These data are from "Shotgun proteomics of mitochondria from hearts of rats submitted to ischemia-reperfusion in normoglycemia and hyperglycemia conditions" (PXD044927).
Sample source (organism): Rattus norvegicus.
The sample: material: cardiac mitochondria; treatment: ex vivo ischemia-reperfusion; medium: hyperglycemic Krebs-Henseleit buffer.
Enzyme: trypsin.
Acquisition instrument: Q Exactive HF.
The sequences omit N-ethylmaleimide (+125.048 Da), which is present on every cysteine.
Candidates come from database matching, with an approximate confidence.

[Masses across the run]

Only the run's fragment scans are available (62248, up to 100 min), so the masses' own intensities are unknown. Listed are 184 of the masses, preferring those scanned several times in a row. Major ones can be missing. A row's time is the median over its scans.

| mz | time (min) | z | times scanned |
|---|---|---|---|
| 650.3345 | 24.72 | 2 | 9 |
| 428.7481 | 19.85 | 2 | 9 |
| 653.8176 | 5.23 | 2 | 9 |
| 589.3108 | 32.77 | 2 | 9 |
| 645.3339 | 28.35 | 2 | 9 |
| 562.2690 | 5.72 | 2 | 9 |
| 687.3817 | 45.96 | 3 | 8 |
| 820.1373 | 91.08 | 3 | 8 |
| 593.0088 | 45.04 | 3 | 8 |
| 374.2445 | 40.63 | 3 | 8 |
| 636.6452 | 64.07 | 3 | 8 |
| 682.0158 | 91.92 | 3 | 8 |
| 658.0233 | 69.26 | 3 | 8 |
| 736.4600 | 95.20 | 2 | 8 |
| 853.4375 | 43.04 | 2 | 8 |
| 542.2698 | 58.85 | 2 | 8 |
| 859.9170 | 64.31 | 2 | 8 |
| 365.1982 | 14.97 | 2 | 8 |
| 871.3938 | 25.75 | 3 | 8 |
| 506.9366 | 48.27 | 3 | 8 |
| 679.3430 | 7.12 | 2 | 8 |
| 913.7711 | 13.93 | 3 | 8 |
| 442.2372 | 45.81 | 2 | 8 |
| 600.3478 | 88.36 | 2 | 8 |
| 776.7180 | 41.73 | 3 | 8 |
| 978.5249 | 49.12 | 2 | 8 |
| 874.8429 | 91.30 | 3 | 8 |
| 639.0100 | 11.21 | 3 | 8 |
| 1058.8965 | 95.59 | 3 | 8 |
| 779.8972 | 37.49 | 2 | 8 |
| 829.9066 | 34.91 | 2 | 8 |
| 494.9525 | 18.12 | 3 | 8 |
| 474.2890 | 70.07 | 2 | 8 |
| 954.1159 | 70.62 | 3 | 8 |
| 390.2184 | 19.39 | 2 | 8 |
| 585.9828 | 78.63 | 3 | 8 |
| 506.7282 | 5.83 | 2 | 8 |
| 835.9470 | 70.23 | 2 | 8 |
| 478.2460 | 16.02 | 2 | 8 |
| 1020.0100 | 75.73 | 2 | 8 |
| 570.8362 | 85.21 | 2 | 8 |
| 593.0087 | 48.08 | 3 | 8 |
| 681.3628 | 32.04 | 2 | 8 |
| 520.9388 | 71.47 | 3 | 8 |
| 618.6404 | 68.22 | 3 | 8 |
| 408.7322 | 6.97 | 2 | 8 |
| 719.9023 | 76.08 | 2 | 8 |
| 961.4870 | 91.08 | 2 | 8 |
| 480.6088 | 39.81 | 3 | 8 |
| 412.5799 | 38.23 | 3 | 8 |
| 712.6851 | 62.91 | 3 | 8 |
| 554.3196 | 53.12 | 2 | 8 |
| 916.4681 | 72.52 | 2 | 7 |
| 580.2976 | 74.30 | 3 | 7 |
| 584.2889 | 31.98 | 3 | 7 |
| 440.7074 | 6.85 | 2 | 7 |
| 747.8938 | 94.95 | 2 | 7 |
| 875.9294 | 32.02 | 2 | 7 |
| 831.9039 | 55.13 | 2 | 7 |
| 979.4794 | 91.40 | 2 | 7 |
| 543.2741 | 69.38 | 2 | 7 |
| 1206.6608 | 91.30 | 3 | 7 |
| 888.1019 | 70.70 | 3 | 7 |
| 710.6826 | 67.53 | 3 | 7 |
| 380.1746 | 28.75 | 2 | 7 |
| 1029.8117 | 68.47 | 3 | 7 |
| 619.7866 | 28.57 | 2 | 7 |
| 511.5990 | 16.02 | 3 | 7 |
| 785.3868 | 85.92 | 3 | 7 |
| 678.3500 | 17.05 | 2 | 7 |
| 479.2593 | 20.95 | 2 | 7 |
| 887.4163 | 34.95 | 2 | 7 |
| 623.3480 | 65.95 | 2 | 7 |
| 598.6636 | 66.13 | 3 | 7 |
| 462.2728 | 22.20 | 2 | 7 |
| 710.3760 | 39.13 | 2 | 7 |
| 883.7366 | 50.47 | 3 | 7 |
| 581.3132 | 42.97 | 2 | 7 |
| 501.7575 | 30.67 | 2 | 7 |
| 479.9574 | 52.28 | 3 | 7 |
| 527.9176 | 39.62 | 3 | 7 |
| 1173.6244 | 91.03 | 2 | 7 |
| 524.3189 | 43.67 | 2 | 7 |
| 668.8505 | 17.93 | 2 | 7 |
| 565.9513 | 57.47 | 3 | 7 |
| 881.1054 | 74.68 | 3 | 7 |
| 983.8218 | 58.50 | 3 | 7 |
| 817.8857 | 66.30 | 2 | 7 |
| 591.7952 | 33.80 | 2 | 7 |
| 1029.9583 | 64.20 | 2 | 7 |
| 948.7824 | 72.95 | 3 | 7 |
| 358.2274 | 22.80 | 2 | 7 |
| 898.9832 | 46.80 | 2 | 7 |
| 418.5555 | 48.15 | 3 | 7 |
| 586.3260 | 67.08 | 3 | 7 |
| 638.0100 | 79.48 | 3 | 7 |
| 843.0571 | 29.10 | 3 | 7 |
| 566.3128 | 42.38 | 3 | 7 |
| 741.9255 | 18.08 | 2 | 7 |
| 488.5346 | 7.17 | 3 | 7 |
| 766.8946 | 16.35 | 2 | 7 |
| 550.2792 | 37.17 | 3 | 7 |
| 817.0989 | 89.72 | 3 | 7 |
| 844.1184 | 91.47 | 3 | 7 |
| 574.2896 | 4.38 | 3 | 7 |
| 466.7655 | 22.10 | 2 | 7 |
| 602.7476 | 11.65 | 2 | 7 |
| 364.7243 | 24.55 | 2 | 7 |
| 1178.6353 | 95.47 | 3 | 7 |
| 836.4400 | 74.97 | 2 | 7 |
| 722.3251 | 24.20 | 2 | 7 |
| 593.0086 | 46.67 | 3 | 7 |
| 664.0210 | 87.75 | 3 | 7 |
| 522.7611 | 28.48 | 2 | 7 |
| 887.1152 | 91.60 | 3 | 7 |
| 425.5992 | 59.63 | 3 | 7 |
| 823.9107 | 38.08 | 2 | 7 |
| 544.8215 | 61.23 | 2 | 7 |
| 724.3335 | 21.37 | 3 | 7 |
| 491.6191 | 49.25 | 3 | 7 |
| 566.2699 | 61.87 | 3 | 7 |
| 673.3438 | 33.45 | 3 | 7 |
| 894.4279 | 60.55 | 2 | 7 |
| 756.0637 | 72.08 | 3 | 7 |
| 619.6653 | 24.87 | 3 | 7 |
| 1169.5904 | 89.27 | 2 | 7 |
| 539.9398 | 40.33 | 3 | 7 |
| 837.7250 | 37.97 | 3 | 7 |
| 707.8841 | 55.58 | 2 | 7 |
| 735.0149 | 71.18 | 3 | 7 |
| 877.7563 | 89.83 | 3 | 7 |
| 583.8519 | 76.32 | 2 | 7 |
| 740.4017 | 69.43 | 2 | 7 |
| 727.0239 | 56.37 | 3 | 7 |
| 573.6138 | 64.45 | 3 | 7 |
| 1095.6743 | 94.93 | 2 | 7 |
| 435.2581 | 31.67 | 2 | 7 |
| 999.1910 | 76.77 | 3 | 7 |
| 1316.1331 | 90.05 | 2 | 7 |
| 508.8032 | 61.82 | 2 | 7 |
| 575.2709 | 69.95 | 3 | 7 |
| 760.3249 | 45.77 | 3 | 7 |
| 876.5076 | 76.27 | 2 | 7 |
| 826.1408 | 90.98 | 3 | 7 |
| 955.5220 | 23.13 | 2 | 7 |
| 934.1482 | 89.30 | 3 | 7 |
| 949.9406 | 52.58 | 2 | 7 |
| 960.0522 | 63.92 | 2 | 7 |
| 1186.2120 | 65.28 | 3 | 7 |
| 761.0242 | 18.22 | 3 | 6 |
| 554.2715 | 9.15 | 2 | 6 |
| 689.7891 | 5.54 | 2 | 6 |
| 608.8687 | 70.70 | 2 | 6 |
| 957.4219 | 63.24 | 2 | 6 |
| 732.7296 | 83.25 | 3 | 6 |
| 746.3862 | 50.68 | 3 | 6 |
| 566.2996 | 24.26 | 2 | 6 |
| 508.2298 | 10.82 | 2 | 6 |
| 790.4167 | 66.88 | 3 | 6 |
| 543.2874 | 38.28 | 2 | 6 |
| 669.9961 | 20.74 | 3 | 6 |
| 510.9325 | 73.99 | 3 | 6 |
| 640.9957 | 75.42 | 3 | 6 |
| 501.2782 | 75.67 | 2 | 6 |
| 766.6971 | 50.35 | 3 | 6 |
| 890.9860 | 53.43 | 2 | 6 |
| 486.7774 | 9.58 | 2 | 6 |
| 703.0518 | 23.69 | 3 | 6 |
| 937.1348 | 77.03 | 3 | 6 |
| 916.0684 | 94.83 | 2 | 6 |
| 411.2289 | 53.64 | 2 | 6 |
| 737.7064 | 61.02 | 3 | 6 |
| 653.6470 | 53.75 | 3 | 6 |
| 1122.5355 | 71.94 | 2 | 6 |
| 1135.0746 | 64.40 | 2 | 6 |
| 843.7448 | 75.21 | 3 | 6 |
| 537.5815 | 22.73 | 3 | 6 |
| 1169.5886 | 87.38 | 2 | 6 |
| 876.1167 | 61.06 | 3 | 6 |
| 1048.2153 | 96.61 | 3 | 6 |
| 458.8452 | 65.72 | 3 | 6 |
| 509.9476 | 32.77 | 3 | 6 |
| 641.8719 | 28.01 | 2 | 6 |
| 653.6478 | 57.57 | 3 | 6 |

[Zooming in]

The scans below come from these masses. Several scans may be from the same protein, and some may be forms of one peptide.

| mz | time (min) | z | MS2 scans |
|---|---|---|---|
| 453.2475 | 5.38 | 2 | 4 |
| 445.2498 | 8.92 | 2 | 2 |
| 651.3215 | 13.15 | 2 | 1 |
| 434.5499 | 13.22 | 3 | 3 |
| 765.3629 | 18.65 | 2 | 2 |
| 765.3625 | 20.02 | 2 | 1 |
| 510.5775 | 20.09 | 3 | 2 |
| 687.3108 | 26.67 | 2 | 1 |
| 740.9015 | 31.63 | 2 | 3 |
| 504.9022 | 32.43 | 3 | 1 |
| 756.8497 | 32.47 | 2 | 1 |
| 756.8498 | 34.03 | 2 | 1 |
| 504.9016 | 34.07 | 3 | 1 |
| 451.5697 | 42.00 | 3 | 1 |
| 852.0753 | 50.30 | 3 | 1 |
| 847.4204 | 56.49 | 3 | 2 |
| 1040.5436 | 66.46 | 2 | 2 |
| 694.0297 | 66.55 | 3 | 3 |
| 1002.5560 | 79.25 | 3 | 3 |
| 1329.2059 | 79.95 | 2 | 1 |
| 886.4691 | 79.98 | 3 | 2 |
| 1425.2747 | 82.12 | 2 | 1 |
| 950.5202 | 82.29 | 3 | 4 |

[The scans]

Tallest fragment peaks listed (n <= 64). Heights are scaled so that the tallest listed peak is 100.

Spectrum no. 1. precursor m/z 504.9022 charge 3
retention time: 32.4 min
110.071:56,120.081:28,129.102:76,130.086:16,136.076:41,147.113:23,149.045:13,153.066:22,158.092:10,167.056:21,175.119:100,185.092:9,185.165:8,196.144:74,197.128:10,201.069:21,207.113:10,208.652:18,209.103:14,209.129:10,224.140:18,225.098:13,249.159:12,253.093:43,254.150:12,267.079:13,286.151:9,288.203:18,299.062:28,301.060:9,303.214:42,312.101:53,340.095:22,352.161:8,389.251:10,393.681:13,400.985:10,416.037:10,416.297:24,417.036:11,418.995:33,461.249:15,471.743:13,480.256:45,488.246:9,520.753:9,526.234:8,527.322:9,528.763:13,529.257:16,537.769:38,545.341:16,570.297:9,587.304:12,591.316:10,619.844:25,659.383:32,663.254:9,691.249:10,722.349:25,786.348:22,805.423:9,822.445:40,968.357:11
Peptide call: [Gln->pyro-Glu]-QCVDHYNEIKR, probability 99%
Assignments: {"y1": 175.12, "Imm-H": 110.07, "a2": 312.10, "y7^2+": 480.26, "int(DH)": 253.09, "y2": 303.21, "Imm-Y": 136.08, "y6": 822.45, "y8^2+": 537.77, "y5": 659.38, "y3": 416.30, "b2": 340.10, "y3^2+": 208.65, "y4": 545.34, "y8-17^2+": 529.26, "y7-17^2+": 471.74, "int(DH-28)": 225.10, "y8-18^2+": 528.76, "y9^2+": 587.30, "b7": 968.36, "b5": 691.25, "y1-17": 158.09, "a5": 663.25, "y6-17": 805.42, "int(VDH)": 352.16}

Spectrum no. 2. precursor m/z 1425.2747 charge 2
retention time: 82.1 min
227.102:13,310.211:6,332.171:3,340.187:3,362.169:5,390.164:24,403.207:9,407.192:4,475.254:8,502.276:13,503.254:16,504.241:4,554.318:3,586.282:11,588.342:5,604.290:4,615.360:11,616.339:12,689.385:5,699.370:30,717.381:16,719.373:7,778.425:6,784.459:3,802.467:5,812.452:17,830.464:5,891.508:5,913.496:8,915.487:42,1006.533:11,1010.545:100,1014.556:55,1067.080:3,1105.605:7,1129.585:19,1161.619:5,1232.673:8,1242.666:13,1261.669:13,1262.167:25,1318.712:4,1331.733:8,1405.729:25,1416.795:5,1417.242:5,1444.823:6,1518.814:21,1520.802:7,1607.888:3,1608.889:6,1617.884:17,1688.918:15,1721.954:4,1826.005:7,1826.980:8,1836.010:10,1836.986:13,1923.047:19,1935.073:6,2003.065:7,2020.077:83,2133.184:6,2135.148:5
Peptide call: LTLPEYLPPHAVIYIDVPVSEIQSR, probability 99%
Assignments: {"y18^2+": 1010.55, "y18": 2020.08, "y9": 1014.56, "y8": 915.49, "b6-18": 699.37, "y22^2+ iso1": 1262.17, "y12": 1405.73, "int(PEY)": 390.16, "y13": 1518.81, "y10": 1129.59, "y17": 1923.05, "b7-18": 812.45, "y14": 1617.88, "b6": 717.38, "int(LPEY)": 503.25, "y15": 1688.92, "int(PE)": 227.10, "y11": 1242.67, "y22^2+": 1261.67, "int(PPHAV)": 502.28, "int(PPHAVI)": 615.36, "b16": 1836.01, "int(PPHA)": 403.21, "y16^2+": 913.50, "b11": 1232.67, "b12": 1331.73, "y18-17": 2003.07, "y6": 719.37, "b17": 1935.07, "y19": 2133.18, "b13": 1444.82, "b3-18": 310.21, "b14 iso1": 1608.89, "b7": 830.46, "a6": 689.39, "b10": 1161.62, "a7": 802.47, "int(PPH)": 332.17, "b5": 554.32, "b14": 1607.89, "int(LPE)": 340.19, "y19^2+": 1067.08}

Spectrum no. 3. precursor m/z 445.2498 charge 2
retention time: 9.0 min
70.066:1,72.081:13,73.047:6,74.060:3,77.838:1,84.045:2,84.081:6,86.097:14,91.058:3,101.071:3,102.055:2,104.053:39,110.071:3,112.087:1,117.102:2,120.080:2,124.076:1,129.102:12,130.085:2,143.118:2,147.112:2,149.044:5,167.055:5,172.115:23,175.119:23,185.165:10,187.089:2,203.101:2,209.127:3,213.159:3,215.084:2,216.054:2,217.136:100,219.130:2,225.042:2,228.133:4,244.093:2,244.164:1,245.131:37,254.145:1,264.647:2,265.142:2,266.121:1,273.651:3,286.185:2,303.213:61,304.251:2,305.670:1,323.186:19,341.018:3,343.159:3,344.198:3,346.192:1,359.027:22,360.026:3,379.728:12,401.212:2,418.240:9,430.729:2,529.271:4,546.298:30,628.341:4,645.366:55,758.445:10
Peptide call: MLVQDKR, probability 99%
Assignments: {"a2": 217.14, "y2": 303.21, "y5": 645.37, "Imm-M": 104.05, "b2": 245.13, "y4": 546.30, "y1": 175.12, "y5^2+": 323.19, "Imm-L/I": 86.10, "Imm-V": 72.08, "y6^2+": 379.73, "y6": 758.45, "int(LV-28)": 185.17, "y3": 418.24, "Imm-K-17": 84.08, "y5-17": 628.34, "int(VQ)": 228.13, "y4-17": 529.27, "int(VQD)": 343.16, "y4^2+": 273.65, "b3": 344.20, "int(LV)": 213.16, "Imm-Q": 101.07, "y4-17^2+": 265.14, "y4-18^2+": 264.65, "int(QD)": 244.09, "y2-17": 286.19, "Imm-Q-17": 84.05, "y3-17": 401.21, "Imm-R-17": 112.09}

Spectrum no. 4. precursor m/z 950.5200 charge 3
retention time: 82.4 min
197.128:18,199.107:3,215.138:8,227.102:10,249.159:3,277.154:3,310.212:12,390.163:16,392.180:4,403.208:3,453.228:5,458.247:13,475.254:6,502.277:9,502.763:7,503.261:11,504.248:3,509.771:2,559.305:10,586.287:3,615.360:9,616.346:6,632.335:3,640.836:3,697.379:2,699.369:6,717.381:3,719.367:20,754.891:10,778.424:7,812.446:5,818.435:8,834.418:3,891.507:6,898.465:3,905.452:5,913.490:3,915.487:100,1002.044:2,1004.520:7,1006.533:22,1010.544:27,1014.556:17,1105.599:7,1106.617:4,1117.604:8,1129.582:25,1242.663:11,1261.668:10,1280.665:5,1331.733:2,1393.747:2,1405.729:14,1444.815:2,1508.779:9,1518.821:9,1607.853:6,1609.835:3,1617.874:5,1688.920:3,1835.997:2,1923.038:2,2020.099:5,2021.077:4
Same neutral mass as scan 2, in a different charge state and at about the same time. Recurring here: scan 2's y13, y14, y15, y16^2+, y17, y18, y18^2+ and y22^2+.
Peptide call: LTLPEYLPPHAVIYIDVPVSEIQSR, probability 99%
Assignments: {"y8": 915.49, "y18^2+": 1010.54, "y10": 1129.58, "y6": 719.37, "b2-18": 197.13, "y9": 1014.56, "int(PEY)": 390.16, "y12": 1405.73, "y8^2+": 458.25, "b3-18": 310.21, "y11": 1242.66, "int(PE)": 227.10, "y22^2+": 1261.67, "y13": 1518.82, "int(PPHAV)": 502.28, "int(PPHAVI)": 615.36, "b2": 215.14, "y7": 818.44, "b6-18": 699.37, "b7-18": 812.45, "y14": 1617.87, "y18": 2020.10, "int(YID)": 392.18, "int(PPHA)": 403.21, "y5": 632.34, "b6": 717.38, "y15": 1688.92, "int(YL-28)": 249.16, "int(YL)": 277.15, "int(PE-28)": 199.11, "y16^2+": 913.49, "y8-17": 898.47, "b12": 1331.73, "b16": 1836.00, "y17": 1923.04, "b13": 1444.82}

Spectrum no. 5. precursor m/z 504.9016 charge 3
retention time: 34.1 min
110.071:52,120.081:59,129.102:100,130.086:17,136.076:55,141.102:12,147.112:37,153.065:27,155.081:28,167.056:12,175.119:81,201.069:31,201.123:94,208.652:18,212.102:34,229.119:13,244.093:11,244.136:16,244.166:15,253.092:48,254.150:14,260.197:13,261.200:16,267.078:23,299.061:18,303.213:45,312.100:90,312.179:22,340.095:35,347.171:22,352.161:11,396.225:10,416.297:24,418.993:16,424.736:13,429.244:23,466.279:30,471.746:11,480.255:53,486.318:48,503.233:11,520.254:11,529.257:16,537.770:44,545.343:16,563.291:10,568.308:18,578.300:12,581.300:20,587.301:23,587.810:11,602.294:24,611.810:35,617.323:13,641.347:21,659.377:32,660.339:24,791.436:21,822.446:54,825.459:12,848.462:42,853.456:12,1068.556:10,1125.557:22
Same precursor as scan 1, but 2 min later. Recurring here: scan 1's y3, y3^2+, y4, y5, y6, y7^2+, y8^2+ and y9^2+.
Peptide call: [Gln->pyro-Glu]-QCVDHYNEIKR, probability 99%
Assignments: {"a2": 312.10, "y1": 175.12, "Imm-Y": 136.08, "y6": 822.45, "y7^2+": 480.26, "Imm-H": 110.07, "y2": 303.21, "y8^2+": 537.77, "b2": 340.10, "y5": 659.38, "y3": 416.30, "y9^2+": 587.30, "y3^2+": 208.65, "y4": 545.34, "y8-17^2+": 529.26, "y9-18^2+": 578.30, "y7-17^2+": 471.75, "int(VDH)": 352.16}

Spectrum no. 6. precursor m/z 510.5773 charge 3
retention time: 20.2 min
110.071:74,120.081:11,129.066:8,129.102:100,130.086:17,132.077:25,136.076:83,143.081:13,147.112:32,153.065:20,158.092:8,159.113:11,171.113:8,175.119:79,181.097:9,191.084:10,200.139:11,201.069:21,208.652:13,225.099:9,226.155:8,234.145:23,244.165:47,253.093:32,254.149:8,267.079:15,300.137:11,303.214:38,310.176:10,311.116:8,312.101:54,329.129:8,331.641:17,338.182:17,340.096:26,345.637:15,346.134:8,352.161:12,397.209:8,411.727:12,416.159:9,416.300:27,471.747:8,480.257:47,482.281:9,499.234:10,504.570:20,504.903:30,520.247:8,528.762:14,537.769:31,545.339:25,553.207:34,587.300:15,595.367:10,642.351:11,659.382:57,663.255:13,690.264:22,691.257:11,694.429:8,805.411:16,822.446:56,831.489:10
Against scan 1, this peptide measures about 17.03 Da heavier. Shared peaks include that scan's y3, y3^2+, y4, y5, y6, y7^2+, y8^2+ and y9^2+.
Peptide call: QCVDHYNEIKR, probability 99%
Assignments: {"Imm-Y": 136.08, "y1": 175.12, "Imm-H": 110.07, "y5": 659.38, "y6": 822.45, "y7^2+": 480.26, "y2": 303.21, "b4-18": 553.21, "int(DH)": 253.09, "y8^2+": 537.77, "prec-17^3+": 504.90, "y3": 416.30, "b2-17": 340.10, "y4": 545.34, "b5-18": 690.26, "prec-18^3+": 504.57, "y6-17": 805.41, "y9^2+": 587.30, "b5-18^2+": 345.64, "y8-18^2+": 528.76, "y3^2+": 208.65, "int(VDH)": 352.16, "y6^2+": 411.73, "b5-17": 691.26, "y5-17": 642.35, "y3-17^2+": 200.14, "int(DHY)": 416.16, "int(DH-28)": 225.10, "y7-17^2+": 471.75, "y1-17": 158.09, "a2": 329.13}

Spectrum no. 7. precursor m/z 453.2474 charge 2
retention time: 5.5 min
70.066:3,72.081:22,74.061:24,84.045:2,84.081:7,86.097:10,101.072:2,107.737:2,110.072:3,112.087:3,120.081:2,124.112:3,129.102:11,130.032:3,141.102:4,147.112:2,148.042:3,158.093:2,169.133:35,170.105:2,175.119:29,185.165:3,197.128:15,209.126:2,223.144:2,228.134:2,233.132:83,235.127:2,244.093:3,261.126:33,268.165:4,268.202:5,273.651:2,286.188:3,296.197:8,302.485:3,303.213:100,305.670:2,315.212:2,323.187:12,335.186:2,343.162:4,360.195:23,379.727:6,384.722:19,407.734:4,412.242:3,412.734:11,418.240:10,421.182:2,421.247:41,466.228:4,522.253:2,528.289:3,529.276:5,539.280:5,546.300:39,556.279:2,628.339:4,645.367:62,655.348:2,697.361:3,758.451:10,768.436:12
Relative to scan 3, the neutral mass is about 16.00 Da heavier. Shared peaks include that scan's y2, y3, y4, y4^2+, y5, y5^2+, y6 and y6^2+. Moved by the same mass: scan 3's b2 to 261.13, b3 to 360.20.
Peptide call: M[Oxidation]LVQDKR, probability 99%
Assignments: {"y2": 303.21, "a2": 233.13, "y5": 645.37, "prec-64^2+": 421.25, "y4": 546.30, "b2": 261.13, "y1": 175.12, "b3": 360.20, "Imm-V": 72.08, "b2-64": 197.13, "y5^2+": 323.19, "Imm-L/I": 86.10, "y6": 758.45, "y3": 418.24, "b3-64": 296.20, "Imm-K-17": 84.08, "y6^2+": 379.73, "b5-64": 539.28, "y4-17": 529.28, "y5-17": 628.34, "int(VQD)": 343.16, "y4-18": 528.29, "int(QD)": 244.09, "y2-17": 286.19, "Imm-R-17": 112.09, "Imm-Q": 101.07, "int(VQ)": 228.13, "Imm-Q-17": 84.05, "y4^2+": 273.65, "y1-17": 158.09}

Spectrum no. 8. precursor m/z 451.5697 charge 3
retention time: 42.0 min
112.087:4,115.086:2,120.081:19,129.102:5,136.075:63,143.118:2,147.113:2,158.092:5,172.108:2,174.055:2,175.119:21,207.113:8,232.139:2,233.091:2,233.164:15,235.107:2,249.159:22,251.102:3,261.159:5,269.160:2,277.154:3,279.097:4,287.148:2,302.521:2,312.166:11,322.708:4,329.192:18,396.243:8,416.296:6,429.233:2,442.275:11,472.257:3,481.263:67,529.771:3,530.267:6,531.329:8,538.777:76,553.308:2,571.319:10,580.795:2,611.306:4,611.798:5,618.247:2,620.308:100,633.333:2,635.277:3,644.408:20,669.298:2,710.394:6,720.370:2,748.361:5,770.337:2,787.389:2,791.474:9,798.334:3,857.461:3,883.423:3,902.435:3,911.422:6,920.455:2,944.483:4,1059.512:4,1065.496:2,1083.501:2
Peptide call: IYDSFRELPGR, probability 99%
Assignments: {"y10^2+": 620.31, "y9^2+": 538.78, "y8^2+": 481.26, "Imm-Y": 136.08, "a2": 249.16, "y1": 175.12, "Imm-F": 120.08, "y3": 329.19, "y4": 442.28, "y3-17": 312.17, "y5": 571.32, "int(SF-28)": 207.11, "b7": 911.42, "y6-17": 710.39, "y9-17^2+": 530.27, "y10-17^2+": 611.80, "y1-17": 158.09, "y10-18^2+": 611.31, "Imm-R-17": 112.09, "int(YD)": 279.10, "y9-17": 1059.51, "y8-18^2+": 472.26, "b2": 277.15, "y7-17": 857.46, "int(YD-28)": 251.10, "y9-18^2+": 529.77, "a7": 883.42, "int(SF)": 235.11, "y7-17^2+": 429.23, "y2": 232.14, "y5-18": 553.31}

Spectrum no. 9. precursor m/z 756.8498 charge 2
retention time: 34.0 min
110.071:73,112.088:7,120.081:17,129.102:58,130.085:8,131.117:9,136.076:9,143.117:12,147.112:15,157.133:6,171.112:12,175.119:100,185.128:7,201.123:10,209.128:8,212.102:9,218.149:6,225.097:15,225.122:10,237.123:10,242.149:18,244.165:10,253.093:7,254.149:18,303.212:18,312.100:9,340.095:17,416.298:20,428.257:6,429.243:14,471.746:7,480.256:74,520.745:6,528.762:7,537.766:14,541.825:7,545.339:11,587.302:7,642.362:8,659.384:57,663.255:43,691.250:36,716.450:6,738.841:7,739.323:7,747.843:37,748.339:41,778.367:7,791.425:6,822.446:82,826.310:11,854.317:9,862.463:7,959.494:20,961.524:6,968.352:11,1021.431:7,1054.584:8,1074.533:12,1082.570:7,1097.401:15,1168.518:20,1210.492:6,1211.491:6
Same neutral mass as scan 1, in a different charge state, but 2 min later. Shared peaks include that scan's y2, y3, y4, y5, y6, y7^2+, y8^2+ and y9^2+.
Peptide call: [Gln->pyro-Glu]-QCVDHYNEIKR, probability 99%
Assignments: {"y1": 175.12, "y6": 822.45, "y7^2+": 480.26, "Imm-H": 110.07, "y5": 659.38, "a5": 663.26, "prec-17^2+": 748.34, "prec-18^2+": 747.84, "b5": 691.25, "y3": 416.30, "y7": 959.49, "y2": 303.21, "b2": 340.10, "b8": 1097.40, "int(DH-28)": 225.10, "y8^2+": 537.77, "y8": 1074.53, "b7": 968.35, "y4": 545.34, "b6": 854.32, "a2": 312.10, "Imm-Y": 136.08, "y5-17": 642.36, "y9^2+": 587.30, "y8-18^2+": 528.76, "y7-17^2+": 471.75, "Imm-R-17": 112.09, "int(DH)": 253.09, "b9 iso1": 1211.49, "b9": 1210.49}

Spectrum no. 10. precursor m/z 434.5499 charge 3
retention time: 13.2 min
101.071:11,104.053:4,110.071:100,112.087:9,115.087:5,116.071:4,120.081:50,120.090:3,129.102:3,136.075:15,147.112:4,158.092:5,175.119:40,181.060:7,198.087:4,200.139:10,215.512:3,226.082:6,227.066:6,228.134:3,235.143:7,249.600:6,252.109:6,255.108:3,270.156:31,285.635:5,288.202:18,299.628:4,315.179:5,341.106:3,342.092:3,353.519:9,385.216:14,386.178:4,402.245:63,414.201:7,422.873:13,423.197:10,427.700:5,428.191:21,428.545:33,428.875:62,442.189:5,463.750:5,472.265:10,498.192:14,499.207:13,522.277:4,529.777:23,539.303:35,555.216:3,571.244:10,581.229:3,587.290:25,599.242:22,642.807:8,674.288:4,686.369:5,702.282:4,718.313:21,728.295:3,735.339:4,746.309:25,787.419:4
Peptide call: QDDRTFHNLR, probability 99%
Assignments: {"Imm-H": 110.07, "y3": 402.25, "prec-17^3+": 428.88, "Imm-F": 120.08, "y1": 175.12, "y4": 539.30, "prec-18^3+": 428.55, "y4^2+": 270.16, "b6-17": 746.31, "y9^2+": 587.29, "y8^2+": 529.78, "b5-17": 599.24, "y2": 288.20, "b4-17": 498.19, "y3-17": 385.22, "b8-17^2+": 499.21, "a1": 101.07, "y7^2+": 472.27, "int(NL-28)": 200.14, "y8^3+": 353.52, "Imm-R-17": 112.09, "int(HN)": 252.11, "b2-18": 226.08, "b2-17": 227.07, "b4-17^2+": 249.60, "y7-17^2+": 463.75, "y5": 686.37, "y7^3+": 315.18, "y1-17": 158.09, "b7-17^2+": 442.19, "y4-17": 522.28, "b5-18^2+": 299.63, "y6": 787.42, "int(TFH)": 386.18, "int(NL)": 228.13, "b3-18": 341.11, "b3-17": 342.09}

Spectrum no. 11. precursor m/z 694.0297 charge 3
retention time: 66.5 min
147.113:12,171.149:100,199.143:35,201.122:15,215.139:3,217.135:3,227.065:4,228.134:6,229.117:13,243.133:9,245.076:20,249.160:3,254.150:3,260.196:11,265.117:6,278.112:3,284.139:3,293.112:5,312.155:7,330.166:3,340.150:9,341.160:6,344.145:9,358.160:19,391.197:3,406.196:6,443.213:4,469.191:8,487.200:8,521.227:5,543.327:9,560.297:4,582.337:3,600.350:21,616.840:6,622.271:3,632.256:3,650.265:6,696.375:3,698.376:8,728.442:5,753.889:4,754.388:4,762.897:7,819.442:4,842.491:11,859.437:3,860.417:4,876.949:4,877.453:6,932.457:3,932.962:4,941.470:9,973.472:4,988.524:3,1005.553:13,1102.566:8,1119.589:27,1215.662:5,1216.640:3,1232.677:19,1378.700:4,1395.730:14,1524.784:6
Peptide call: VVEDIEYLNYNKGPWLK, probability 99%
Assignments: {"a2": 171.15, "b2": 199.14, "y9": 1119.59, "y5": 600.35, "int(ED)": 245.08, "int(EDI)": 358.16, "y10": 1232.68, "int(VE-28)": 201.12, "y11": 1395.73, "int(VE)": 229.12, "y8": 1005.55, "y1": 147.11, "y7": 842.49, "y2": 260.20, "int(IE)": 243.13, "int(VED)": 344.15, "y4": 543.33, "int(EDI-18)": 340.15, "y15^2+": 941.47, "y9-17": 1102.57, "y11^2+": 698.38, "int(EDIE)": 487.20, "y12^2+": 762.90, "int(IEY)": 406.20, "y12": 1524.78, "y10^2+": 616.84, "y14^2+ iso1": 877.45, "int(LN)": 228.13, "int(EY-28)": 265.12, "int(GPW)": 341.16, "y6": 728.44, "int(DIEY)": 521.23, "y10-17": 1215.66, "int(EY)": 293.11, "int(ED-18)": 227.07, "y13^2+": 819.44, "y11-17": 1378.70, "y9^2+": 560.30, "y14^2+": 876.95, "y12-17^2+": 754.39, "y15-17^2+": 932.96, "y12-18^2+": 753.89, "b4": 443.21, "int(IE-28)": 215.14, "int(PW)": 284.14, "int(YLN)": 391.20, "int(NY)": 278.11, "y8-17": 988.52, "y15-18^2+": 932.46}

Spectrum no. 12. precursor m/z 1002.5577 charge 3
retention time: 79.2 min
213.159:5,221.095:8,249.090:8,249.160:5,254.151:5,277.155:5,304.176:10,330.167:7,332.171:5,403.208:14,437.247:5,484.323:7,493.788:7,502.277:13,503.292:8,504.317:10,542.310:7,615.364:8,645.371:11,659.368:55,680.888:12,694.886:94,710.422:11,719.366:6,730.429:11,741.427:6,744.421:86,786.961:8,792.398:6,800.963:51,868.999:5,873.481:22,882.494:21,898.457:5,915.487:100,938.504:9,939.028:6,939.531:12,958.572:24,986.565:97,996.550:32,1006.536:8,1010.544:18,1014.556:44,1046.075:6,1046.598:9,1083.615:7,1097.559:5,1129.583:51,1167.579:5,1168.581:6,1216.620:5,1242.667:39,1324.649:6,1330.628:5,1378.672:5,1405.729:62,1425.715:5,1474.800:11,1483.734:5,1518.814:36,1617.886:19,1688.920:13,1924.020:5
Relative to scan 4, this peptide measures about 156.11 Da heavier. Recurring here: that scan's y9, y10, y11, y12, y13, y14, y15 and y18^2+. Moved by the same mass: scan 4's b6 to 873.48 (b7 here).
Peptide call: RLTLPEYLPPHAVIYIDVPVSEIQSR, probability 99%
Assignments: {"y8": 915.49, "b8": 986.57, "b12^2+": 694.89, "b13^2+": 744.42, "y12": 1405.73, "b11^2+": 659.37, "b14^2+": 800.96, "y10": 1129.58, "y9": 1014.56, "y11": 1242.67, "y13": 1518.81, "b17^2+": 996.55, "a8": 958.57, "b7": 873.48, "b15^2+": 882.49, "y14": 1617.89, "y18^2+": 1010.54, "int(PPHA)": 403.21, "int(PPHAV)": 502.28, "y15": 1688.92, "b16^2+ iso1": 939.53, "b6": 710.42, "y4": 503.29, "int(PPHAVI)": 615.36, "int(SEI)": 330.17, "b8^2+": 493.79, "b9": 1083.62, "b4": 484.32, "b9^2+": 542.31, "y6": 719.37, "b16^2+": 939.03, "b18^2+": 1046.08, "b7^2+": 437.25, "int(YL-28)": 249.16, "int(PPH)": 332.17, "int(YL)": 277.16, "y8-17": 898.46, "int(VI)": 213.16}

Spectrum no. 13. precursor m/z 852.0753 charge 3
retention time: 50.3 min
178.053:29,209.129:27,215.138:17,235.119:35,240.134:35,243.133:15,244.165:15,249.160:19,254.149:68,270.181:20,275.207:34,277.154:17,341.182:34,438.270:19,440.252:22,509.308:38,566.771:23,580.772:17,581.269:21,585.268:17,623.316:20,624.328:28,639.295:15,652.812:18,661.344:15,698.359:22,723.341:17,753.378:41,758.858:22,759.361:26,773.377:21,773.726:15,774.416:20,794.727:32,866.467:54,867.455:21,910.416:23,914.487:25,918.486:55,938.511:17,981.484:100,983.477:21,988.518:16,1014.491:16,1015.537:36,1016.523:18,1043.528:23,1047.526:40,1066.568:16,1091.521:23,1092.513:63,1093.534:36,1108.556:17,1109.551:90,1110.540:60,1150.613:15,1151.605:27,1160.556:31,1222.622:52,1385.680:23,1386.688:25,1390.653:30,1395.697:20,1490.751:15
Peptide call: GDPHEM[Oxidation]KVTSAYLQDIEDAYKK, probability 99%
Assignments: {"y8": 981.48, "y9": 1109.55, "y9-17": 1092.51, "y7": 866.47, "y10": 1222.62, "y6": 753.38, "y4": 509.31, "y2": 275.21, "y20^3+": 794.73, "y5": 624.33, "y11 iso1": 1386.69, "y11": 1385.68, "b8": 910.42, "y9-18": 1091.52, "y3": 438.27, "b11^2+": 585.27, "b13^2+": 723.34, "int(PHEM[Oxidation]K)": 639.30}

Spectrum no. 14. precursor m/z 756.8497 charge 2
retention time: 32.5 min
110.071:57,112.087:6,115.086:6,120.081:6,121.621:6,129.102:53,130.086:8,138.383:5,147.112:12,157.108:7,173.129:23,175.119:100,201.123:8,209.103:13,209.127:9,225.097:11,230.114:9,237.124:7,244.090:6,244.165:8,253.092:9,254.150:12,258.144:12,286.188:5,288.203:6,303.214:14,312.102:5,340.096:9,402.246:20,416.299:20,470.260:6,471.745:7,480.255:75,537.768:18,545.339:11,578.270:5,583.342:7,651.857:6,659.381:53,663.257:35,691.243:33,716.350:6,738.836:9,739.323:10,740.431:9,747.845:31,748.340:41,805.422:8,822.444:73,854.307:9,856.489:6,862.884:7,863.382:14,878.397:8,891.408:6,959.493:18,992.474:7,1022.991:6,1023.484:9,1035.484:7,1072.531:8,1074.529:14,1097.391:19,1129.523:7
The same neutral mass as scan 1, in a different charge state and at about the same time. Recurring here: scan 1's y1, y2, y3, y4, y5, y6, y7^2+ and y8^2+.
Peptide call: [Gln->pyro-Glu]-QCVDHYNEIKR, probability 99%
Assignments: {"y1": 175.12, "y7^2+": 480.26, "y6": 822.44, "Imm-H": 110.07, "y5": 659.38, "prec-17^2+": 748.34, "a5": 663.26, "b5": 691.24, "prec-18^2+": 747.85, "y3": 416.30, "b8": 1097.39, "y7": 959.49, "y8^2+": 537.77, "y2": 303.21, "y8": 1074.53, "int(DH-28)": 225.10, "y4": 545.34, "b2": 340.10, "b6": 854.31, "int(DH)": 253.09, "y6-17": 805.42, "y7-17^2+": 471.75, "y1-18": 157.11, "Imm-R-17": 112.09, "int(NE)": 244.09, "y2-17": 286.19, "a2": 312.10}

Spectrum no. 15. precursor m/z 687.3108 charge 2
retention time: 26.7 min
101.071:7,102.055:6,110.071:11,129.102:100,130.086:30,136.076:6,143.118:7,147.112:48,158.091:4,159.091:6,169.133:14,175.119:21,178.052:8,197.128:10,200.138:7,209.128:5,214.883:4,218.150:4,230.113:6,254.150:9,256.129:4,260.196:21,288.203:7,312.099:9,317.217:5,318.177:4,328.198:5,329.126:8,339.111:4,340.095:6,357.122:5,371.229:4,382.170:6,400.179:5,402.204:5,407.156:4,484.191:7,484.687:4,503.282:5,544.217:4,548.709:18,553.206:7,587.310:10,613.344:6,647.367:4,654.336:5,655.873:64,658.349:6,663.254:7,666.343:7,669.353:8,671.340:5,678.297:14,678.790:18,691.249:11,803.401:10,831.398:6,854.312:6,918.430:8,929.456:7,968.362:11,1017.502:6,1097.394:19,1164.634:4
Against scan 6, the neutral mass is about 156.10 Da lighter. Shifted by that mass, divided by the ion's charge: that scan's y2 to 147.11 (y1 here), y3 to 260.20 (y2 here), y5 to 503.28 (y4 here), y6 to 666.34 (y5 here), y7^2+ to 402.20 (y6^2+ here).
Peptide call: QCVDHYNEIK, probability 99%
Assignments: {"y1-18": 129.10, "y1": 147.11, "y1-17": 130.09, "y2": 260.20, "b8-17": 1097.39, "prec-17^2+": 678.79, "b8-18^2+": 548.71, "prec-18^2+": 678.30, "Imm-H": 110.07, "b7-17": 968.36, "b5-17": 691.25, "y6": 803.40, "a2": 329.13, "y7": 918.43, "a1": 101.07, "b4-18": 553.21, "y5": 666.34, "b7-18^2+": 484.19, "y8": 1017.50, "Imm-E": 102.06, "b2-17": 340.10, "Imm-Y": 136.08, "b6-17": 854.31, "y4": 503.28, "b2": 357.12, "y6^2+": 402.20, "b2-18": 339.11, "y3-18": 371.23, "int(YNE)": 407.16, "int(HYNE)": 544.22}

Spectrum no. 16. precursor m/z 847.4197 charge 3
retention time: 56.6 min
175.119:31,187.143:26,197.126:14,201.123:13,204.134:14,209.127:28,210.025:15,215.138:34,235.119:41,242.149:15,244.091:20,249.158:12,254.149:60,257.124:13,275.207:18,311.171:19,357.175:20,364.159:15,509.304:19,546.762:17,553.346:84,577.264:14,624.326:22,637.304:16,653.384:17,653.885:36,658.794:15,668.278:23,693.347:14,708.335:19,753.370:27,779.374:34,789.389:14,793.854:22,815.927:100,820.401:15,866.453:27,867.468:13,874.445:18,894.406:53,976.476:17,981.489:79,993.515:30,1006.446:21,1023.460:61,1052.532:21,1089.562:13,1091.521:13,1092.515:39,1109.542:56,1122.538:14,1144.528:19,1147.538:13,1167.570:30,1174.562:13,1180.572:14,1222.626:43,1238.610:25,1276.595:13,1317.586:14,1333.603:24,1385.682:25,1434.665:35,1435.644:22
Peptide call: GDPHEMKVTSAYLQDIEDAYKK with an M+2 precursor, probability 90%
Assignments: {"y8": 981.49, "y9": 1109.54, "b8": 894.41, "y10": 1222.63, "y9-17": 1092.52, "b14^2+": 779.37, "y6": 753.37, "y7": 866.45, "y11": 1385.68, "y5": 624.33, "b18-18^2+": 1006.45, "int(LQD)": 357.18, "y4": 509.30, "y2": 275.21, "y9-17^2+": 546.76, "int(PHE)": 364.16, "b12^2+": 658.79, "y11^2+": 693.35, "b11^2+": 577.26, "y20^3+": 789.39, "y9-18": 1091.52, "y20-18^2+": 1174.56}

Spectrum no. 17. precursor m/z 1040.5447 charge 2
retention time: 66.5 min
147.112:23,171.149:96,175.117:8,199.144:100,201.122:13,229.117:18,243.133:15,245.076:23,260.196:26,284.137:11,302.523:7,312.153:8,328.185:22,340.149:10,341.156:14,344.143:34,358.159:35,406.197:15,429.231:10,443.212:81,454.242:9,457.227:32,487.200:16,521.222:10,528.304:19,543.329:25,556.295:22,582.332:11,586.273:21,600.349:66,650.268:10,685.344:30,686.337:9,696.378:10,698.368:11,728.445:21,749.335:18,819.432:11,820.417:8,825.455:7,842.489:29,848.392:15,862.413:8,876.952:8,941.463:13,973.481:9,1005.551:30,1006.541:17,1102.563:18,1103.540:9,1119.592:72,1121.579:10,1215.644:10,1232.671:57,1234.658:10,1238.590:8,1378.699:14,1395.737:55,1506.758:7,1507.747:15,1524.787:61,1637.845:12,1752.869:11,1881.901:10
Same neutral mass as scan 11, at another charge and at about the same time. Shared peaks include that scan's y9, y10, y11, y11^2+, y12, y13^2+, y14^2+ and y15^2+.
Peptide call: VVEDIEYLNYNKGPWLK, probability 99%
Assignments: {"b2": 199.14, "a2": 171.15, "b4": 443.21, "y9": 1119.59, "y5": 600.35, "y12": 1524.79, "y10": 1232.67, "y11": 1395.74, "int(EDI)": 358.16, "int(VED)": 344.14, "int(VEDI)": 457.23, "y8": 1005.55, "b6": 685.34, "y7": 842.49, "y2": 260.20, "y4": 543.33, "int(ED)": 245.08, "y1": 147.11, "b5": 556.30, "b3": 328.19, "y6": 728.45, "a5": 528.30, "int(VE)": 229.12, "y9-17": 1102.56, "int(EDIE)": 487.20, "int(IE)": 243.13, "int(IEY)": 406.20, "y12-17": 1507.75, "b7": 848.39, "y11-17": 1378.70, "y15^2+": 941.46, "int(VE-28)": 201.12, "y13": 1637.85, "y14": 1752.87, "y11^2+": 698.37, "int(PW)": 284.14, "y13^2+": 819.43, "int(EDI-18)": 340.15, "y10-17": 1215.64, "y15": 1881.90, "int(DIEY)": 521.22, "int(GPWL)": 454.24, "y14^2+": 876.95, "b10": 1238.59, "y12-18": 1506.76, "y7-17": 825.46}

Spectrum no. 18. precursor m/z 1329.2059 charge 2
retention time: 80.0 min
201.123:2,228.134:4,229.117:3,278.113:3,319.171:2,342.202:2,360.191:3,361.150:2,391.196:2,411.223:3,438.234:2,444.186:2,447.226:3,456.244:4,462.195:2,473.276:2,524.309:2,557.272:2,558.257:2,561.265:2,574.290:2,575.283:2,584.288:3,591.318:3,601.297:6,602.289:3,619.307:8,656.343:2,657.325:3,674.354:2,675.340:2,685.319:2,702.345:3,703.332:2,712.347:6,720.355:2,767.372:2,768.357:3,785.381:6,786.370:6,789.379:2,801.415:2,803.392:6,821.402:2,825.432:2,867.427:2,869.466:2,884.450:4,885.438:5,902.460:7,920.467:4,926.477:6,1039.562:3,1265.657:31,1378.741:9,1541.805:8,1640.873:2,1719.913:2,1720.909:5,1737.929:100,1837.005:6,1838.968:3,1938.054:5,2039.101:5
Peptide call: EVLNYTTVPVYLPEITIGAHQGSR, probability 99%
Assignments: {"y16": 1737.93, "y12": 1265.66, "y13": 1378.74, "b5": 619.31, "y14": 1541.81, "b8-18": 902.46, "y17": 1837.01, "y7": 712.35, "b7-18": 803.39, "y9": 926.48, "b5-18": 601.30, "y18": 1938.05, "y19": 2039.10, "y16-17": 1720.91, "b4": 456.24, "int(LN)": 228.13, "b8": 920.47, "y10": 1039.56, "y4": 447.23, "b2": 229.12, "y5": 584.29, "int(NY)": 278.11, "int(PVY)": 360.19, "b6-18": 702.35, "y16-18": 1719.91, "b4-18": 438.23, "y8": 825.43, "b7": 821.40, "y16^2+": 869.47, "b6-17": 703.33, "y15": 1640.87, "a2": 201.12, "int(LNY)": 391.20, "int(PVYL)": 473.28, "y3": 319.17, "b3": 342.20, "b6": 720.36}

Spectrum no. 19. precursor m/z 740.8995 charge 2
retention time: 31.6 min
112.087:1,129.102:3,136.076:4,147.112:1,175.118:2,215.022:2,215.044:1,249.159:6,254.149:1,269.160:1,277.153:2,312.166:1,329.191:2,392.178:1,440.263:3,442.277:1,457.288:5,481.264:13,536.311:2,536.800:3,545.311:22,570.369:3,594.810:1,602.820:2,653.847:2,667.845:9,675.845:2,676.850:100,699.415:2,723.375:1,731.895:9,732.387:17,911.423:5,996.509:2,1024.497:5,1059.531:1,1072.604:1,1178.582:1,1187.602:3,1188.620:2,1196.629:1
Compared with scan 8, the neutral mass is about 128.10 Da heavier. Shared peaks include that scan's b2 and b7. Shifted by that mass, divided by the ion's charge: scan 8's y3 to 457.29 (y4 here), y4 to 570.37 (y5 here), y5 to 699.42 (y6 here), y8^2+ to 545.31 (y9^2+ here), y9^2+ to 602.82 (y10^2+ here).
Peptide call: IYDSFRELPGRK, probability 99%
Assignments: {"y9^2+": 545.31, "prec-17^2+": 732.39, "b11^2+": 667.85, "prec-18^2+": 731.90, "a2": 249.16, "y4": 457.29, "b8": 1024.50, "b7": 911.42, "Imm-Y": 136.08, "y1-18": 129.10, "y10-17": 1187.60, "y4-17": 440.26, "y5": 570.37, "y9-17^2+": 536.80, "b2": 277.15, "y10^2+": 602.82, "y6": 699.42, "a8": 996.51, "y11-17^2+": 675.85, "y9-18^2+": 536.31, "b10": 1178.58, "y9-17": 1072.60, "y1": 147.11, "b3": 392.18, "Imm-R-17": 112.09}

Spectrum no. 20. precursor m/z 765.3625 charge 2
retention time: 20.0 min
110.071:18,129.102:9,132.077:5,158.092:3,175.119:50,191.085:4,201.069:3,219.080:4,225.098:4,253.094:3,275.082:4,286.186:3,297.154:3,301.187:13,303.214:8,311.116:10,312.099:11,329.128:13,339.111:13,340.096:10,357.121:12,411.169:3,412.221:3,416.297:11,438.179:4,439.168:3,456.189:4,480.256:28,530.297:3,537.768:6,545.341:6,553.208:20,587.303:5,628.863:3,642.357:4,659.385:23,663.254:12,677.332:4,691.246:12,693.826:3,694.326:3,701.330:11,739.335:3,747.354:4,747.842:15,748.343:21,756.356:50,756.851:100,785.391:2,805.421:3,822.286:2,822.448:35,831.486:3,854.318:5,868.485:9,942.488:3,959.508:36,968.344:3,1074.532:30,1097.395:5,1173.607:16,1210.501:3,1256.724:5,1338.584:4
Same neutral mass as scan 6, at another charge and at about the same time. Recurring here: that scan's y2, y3, y4, y5, y6, y7^2+, y8^2+ and y9^2+.
Peptide call: QCVDHYNEIKR, probability 99%
Assignments: {"prec-17^2+": 756.85, "y1": 175.12, "prec-18^2+": 756.36, "y7": 959.51, "y6": 822.45, "y8": 1074.53, "y7^2+": 480.26, "y5": 659.39, "b4-18": 553.21, "Imm-H": 110.07, "y9": 1173.61, "b2-18": 339.11, "a2": 329.13, "b2": 357.12, "b5-17": 691.25, "y3": 416.30, "y10^2+": 701.33, "b2-17": 340.10, "y2": 303.21, "y4": 545.34, "y8^2+": 537.77, "y9^2+": 587.30, "b6-17": 854.32, "b8-17": 1097.40, "b3": 456.19, "b3-18": 438.18, "y5-17": 642.36, "b10-17": 1338.58, "int(DH-28)": 225.10, "y7-17": 942.49, "y6-17": 805.42, "y1-17": 158.09, "b3-17": 439.17, "b7-17": 968.34, "y2-17": 286.19, "int(DH)": 253.09}

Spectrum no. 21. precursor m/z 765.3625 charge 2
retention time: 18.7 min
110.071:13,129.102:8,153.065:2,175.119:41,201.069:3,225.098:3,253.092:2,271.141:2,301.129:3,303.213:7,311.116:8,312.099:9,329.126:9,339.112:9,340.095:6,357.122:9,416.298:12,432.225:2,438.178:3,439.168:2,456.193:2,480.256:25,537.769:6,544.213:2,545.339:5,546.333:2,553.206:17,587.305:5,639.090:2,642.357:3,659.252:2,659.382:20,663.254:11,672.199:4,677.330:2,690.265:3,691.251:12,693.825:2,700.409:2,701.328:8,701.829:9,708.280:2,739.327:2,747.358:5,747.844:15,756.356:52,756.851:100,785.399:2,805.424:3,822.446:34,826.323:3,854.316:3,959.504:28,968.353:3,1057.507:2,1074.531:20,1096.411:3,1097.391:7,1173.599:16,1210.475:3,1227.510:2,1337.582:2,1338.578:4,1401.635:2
The same precursor as scan 20. The peaks in common include scan 20's y6, y7, y7^2+, y8, y8^2+, y9, y9^2+ and y10^2+.
Peptide call: QCVDHYNEIKR, probability 99%
Assignments: {"prec-17^2+": 756.85, "prec-18^2+": 756.36, "y1": 175.12, "y6": 822.45, "y7": 959.50, "y7^2+": 480.26, "y8": 1074.53, "y5": 659.38, "b4-18": 553.21, "y9": 1173.60, "Imm-H": 110.07, "y3": 416.30, "b5-17": 691.25, "b2-18": 339.11, "a2": 329.13, "b2": 357.12, "y10^2+ iso1": 701.83, "y10^2+": 701.33, "y2": 303.21, "b8-17": 1097.39, "y8^2+": 537.77, "b2-17": 340.10, "y4": 545.34, "y9^2+": 587.31, "b10-17": 1338.58, "b3-18": 438.18, "y6-17": 805.42, "y5-17": 642.36, "b9-17": 1210.48, "b6-17": 854.32, "int(DH-28)": 225.10, "b7-17": 968.35, "b5-18": 690.27, "int(HY)": 301.13, "b8-18": 1096.41, "y8-17": 1057.51, "b5": 708.28, "b3": 456.19, "int(DH)": 253.09, "b3-17": 439.17, "int(HYNE)": 544.21, "b10-18": 1337.58, "b9": 1227.51}

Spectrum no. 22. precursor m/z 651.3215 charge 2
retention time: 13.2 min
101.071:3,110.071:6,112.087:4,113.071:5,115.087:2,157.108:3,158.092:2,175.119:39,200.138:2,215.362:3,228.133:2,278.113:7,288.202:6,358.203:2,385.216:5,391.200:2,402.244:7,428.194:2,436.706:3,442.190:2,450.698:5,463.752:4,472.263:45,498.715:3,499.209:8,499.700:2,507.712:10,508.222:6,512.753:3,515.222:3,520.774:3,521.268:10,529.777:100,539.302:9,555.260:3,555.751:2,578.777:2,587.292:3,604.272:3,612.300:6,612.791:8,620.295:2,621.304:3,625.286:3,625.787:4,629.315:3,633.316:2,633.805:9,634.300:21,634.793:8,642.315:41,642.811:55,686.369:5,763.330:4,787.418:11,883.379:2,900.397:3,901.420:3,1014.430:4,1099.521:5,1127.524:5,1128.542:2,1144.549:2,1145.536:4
The same neutral mass as scan 10, at another charge and at about the same time. Recurring here: that scan's y2, y3, y4, y5, y6, y7^2+, y8^2+ and y9^2+.
Peptide call: QDDRTFHNLR, probability 99%
Assignments: {"y8^2+": 529.78, "prec-17^2+": 642.81, "y7^2+": 472.26, "prec-18^2+": 642.32, "y1": 175.12, "y6": 787.42, "y8-17^2+": 521.27, "y4": 539.30, "b8-17^2+": 499.21, "y3": 402.24, "y2": 288.20, "Imm-H": 110.07, "a9": 1099.52, "b9": 1127.52, "y5": 686.37, "b7^2+": 450.70, "y3-17": 385.22, "y7-17^2+": 463.75, "b6": 763.33, "b8": 1014.43, "Imm-R-17": 112.09, "a1": 101.07, "b7": 900.40, "y1-18": 157.11, "b8-18^2+": 498.72, "b4": 515.22, "y9^2+": 587.29, "y8-18^2+": 520.77, "b9-18^2+": 555.26, "b9-17^2+": 555.75, "y1-17": 158.09, "b7-17^2+": 442.19, "y9-17^2+": 578.78, "int(NL)": 228.13, "b7-17": 883.38, "int(NL-28)": 200.14}

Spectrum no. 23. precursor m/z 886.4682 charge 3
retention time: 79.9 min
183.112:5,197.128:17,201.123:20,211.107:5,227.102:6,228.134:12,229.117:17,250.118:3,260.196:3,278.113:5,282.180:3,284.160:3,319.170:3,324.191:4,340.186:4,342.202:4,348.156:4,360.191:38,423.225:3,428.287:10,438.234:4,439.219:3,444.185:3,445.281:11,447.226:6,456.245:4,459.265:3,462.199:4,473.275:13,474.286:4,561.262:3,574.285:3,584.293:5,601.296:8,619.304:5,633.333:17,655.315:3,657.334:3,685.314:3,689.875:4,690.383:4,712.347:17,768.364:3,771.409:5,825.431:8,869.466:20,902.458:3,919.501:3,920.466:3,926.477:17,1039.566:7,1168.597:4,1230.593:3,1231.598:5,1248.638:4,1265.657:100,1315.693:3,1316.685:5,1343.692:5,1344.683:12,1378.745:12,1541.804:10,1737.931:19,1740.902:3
The same neutral mass as scan 18, at another charge and at about the same time. The peaks in common include that scan's y8, y9, y10, y12, y13, y14, y16 and y16^2+.
Peptide call: EVLNYTTVPVYLPEITIGAHQGSR, probability 99%
Assignments: {"y12": 1265.66, "int(PVY)": 360.19, "y16^2+": 869.47, "a2": 201.12, "y16": 1737.93, "y12^2+": 633.33, "b2": 229.12, "y7": 712.35, "int(VP)": 197.13, "y9": 926.48, "int(PVYL)": 473.28, "int(LN)": 228.13, "y13": 1378.75, "y14": 1541.80, "y8": 825.43, "b5-18": 601.30, "y10": 1039.57, "y4": 447.23, "int(PE)": 227.10, "int(NY)": 278.11, "b5": 619.30, "b2-18": 211.11, "y5": 584.29, "y14^2+": 771.41, "int(LPE)": 340.19, "y11": 1168.60, "b4": 456.25, "b4-18": 438.23, "y13^2+ iso1": 690.38, "y13^2+": 689.88, "b3": 342.20, "b3-18": 324.19, "y12-17": 1248.64, "int(NY-28)": 250.12, "y6": 655.32, "y3": 319.17, "b8-18": 902.46, "b4-17": 439.22, "b8": 920.47}

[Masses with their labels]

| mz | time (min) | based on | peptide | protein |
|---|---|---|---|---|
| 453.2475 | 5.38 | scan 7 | M[Oxidation]LVQDKR | Ndufa10 |
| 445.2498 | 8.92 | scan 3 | MLVQDKR | Ndufa10 |
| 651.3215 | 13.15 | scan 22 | QDDRTFHNLR | Ndufa10 |
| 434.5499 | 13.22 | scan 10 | QDDRTFHNLR | Ndufa10 |
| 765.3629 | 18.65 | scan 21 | QCVDHYNEIKR | Ndufa10 |
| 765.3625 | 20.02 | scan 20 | QCVDHYNEIKR | Ndufa10 |
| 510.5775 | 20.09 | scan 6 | QCVDHYNEIKR | Ndufa10 |
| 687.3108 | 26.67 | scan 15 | QCVDHYNEIK | Ndufa10 |
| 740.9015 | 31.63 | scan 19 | IYDSFRELPGRK | Ndufa10 |
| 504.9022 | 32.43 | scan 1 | [Gln->pyro-Glu]-QCVDHYNEIKR | Ndufa10 |
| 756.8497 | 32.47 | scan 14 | [Gln->pyro-Glu]-QCVDHYNEIKR | Ndufa10 |
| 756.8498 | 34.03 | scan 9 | [Gln->pyro-Glu]-QCVDHYNEIKR | Ndufa10 |
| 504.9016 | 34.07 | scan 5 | [Gln->pyro-Glu]-QCVDHYNEIKR | Ndufa10 |
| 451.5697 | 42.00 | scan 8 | IYDSFRELPGR | Ndufa10 |
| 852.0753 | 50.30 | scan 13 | GDPHEM[Oxidation]KVTSAYLQDIEDAYKK | Ndufa10 |
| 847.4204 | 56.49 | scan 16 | GDPHEMKVTSAYLQDIEDAYKK with an M+2 precursor | Ndufa10 |
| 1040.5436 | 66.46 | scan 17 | VVEDIEYLNYNKGPWLK | Ndufa10 |
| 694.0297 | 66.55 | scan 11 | VVEDIEYLNYNKGPWLK | Ndufa10 |
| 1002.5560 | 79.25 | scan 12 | RLTLPEYLPPHAVIYIDVPVSEIQSR | Ndufa10 |
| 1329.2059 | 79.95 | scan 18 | EVLNYTTVPVYLPEITIGAHQGSR | Ndufa10 |
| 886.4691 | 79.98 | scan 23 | EVLNYTTVPVYLPEITIGAHQGSR | Ndufa10 |
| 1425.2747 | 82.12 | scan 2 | LTLPEYLPPHAVIYIDVPVSEIQSR | Ndufa10 |
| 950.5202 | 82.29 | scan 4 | LTLPEYLPPHAVIYIDVPVSEIQSR | Ndufa10 |

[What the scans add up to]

- Scans 1, 2, 3, 4, 5, 6, 7, 8, 9, 10, 11, 12, 13, 14, 15, 16, 17, 18, 19, 20, 21, 22 and 23: 11 peptides of NADH dehydrogenase [ubiquinone] 1 alpha subcomplex subunit 10, mitochondrial (Ndufa10, Q561S0). These scans cover residues 182-217, 222-243 and 269-338 of its 355 residues.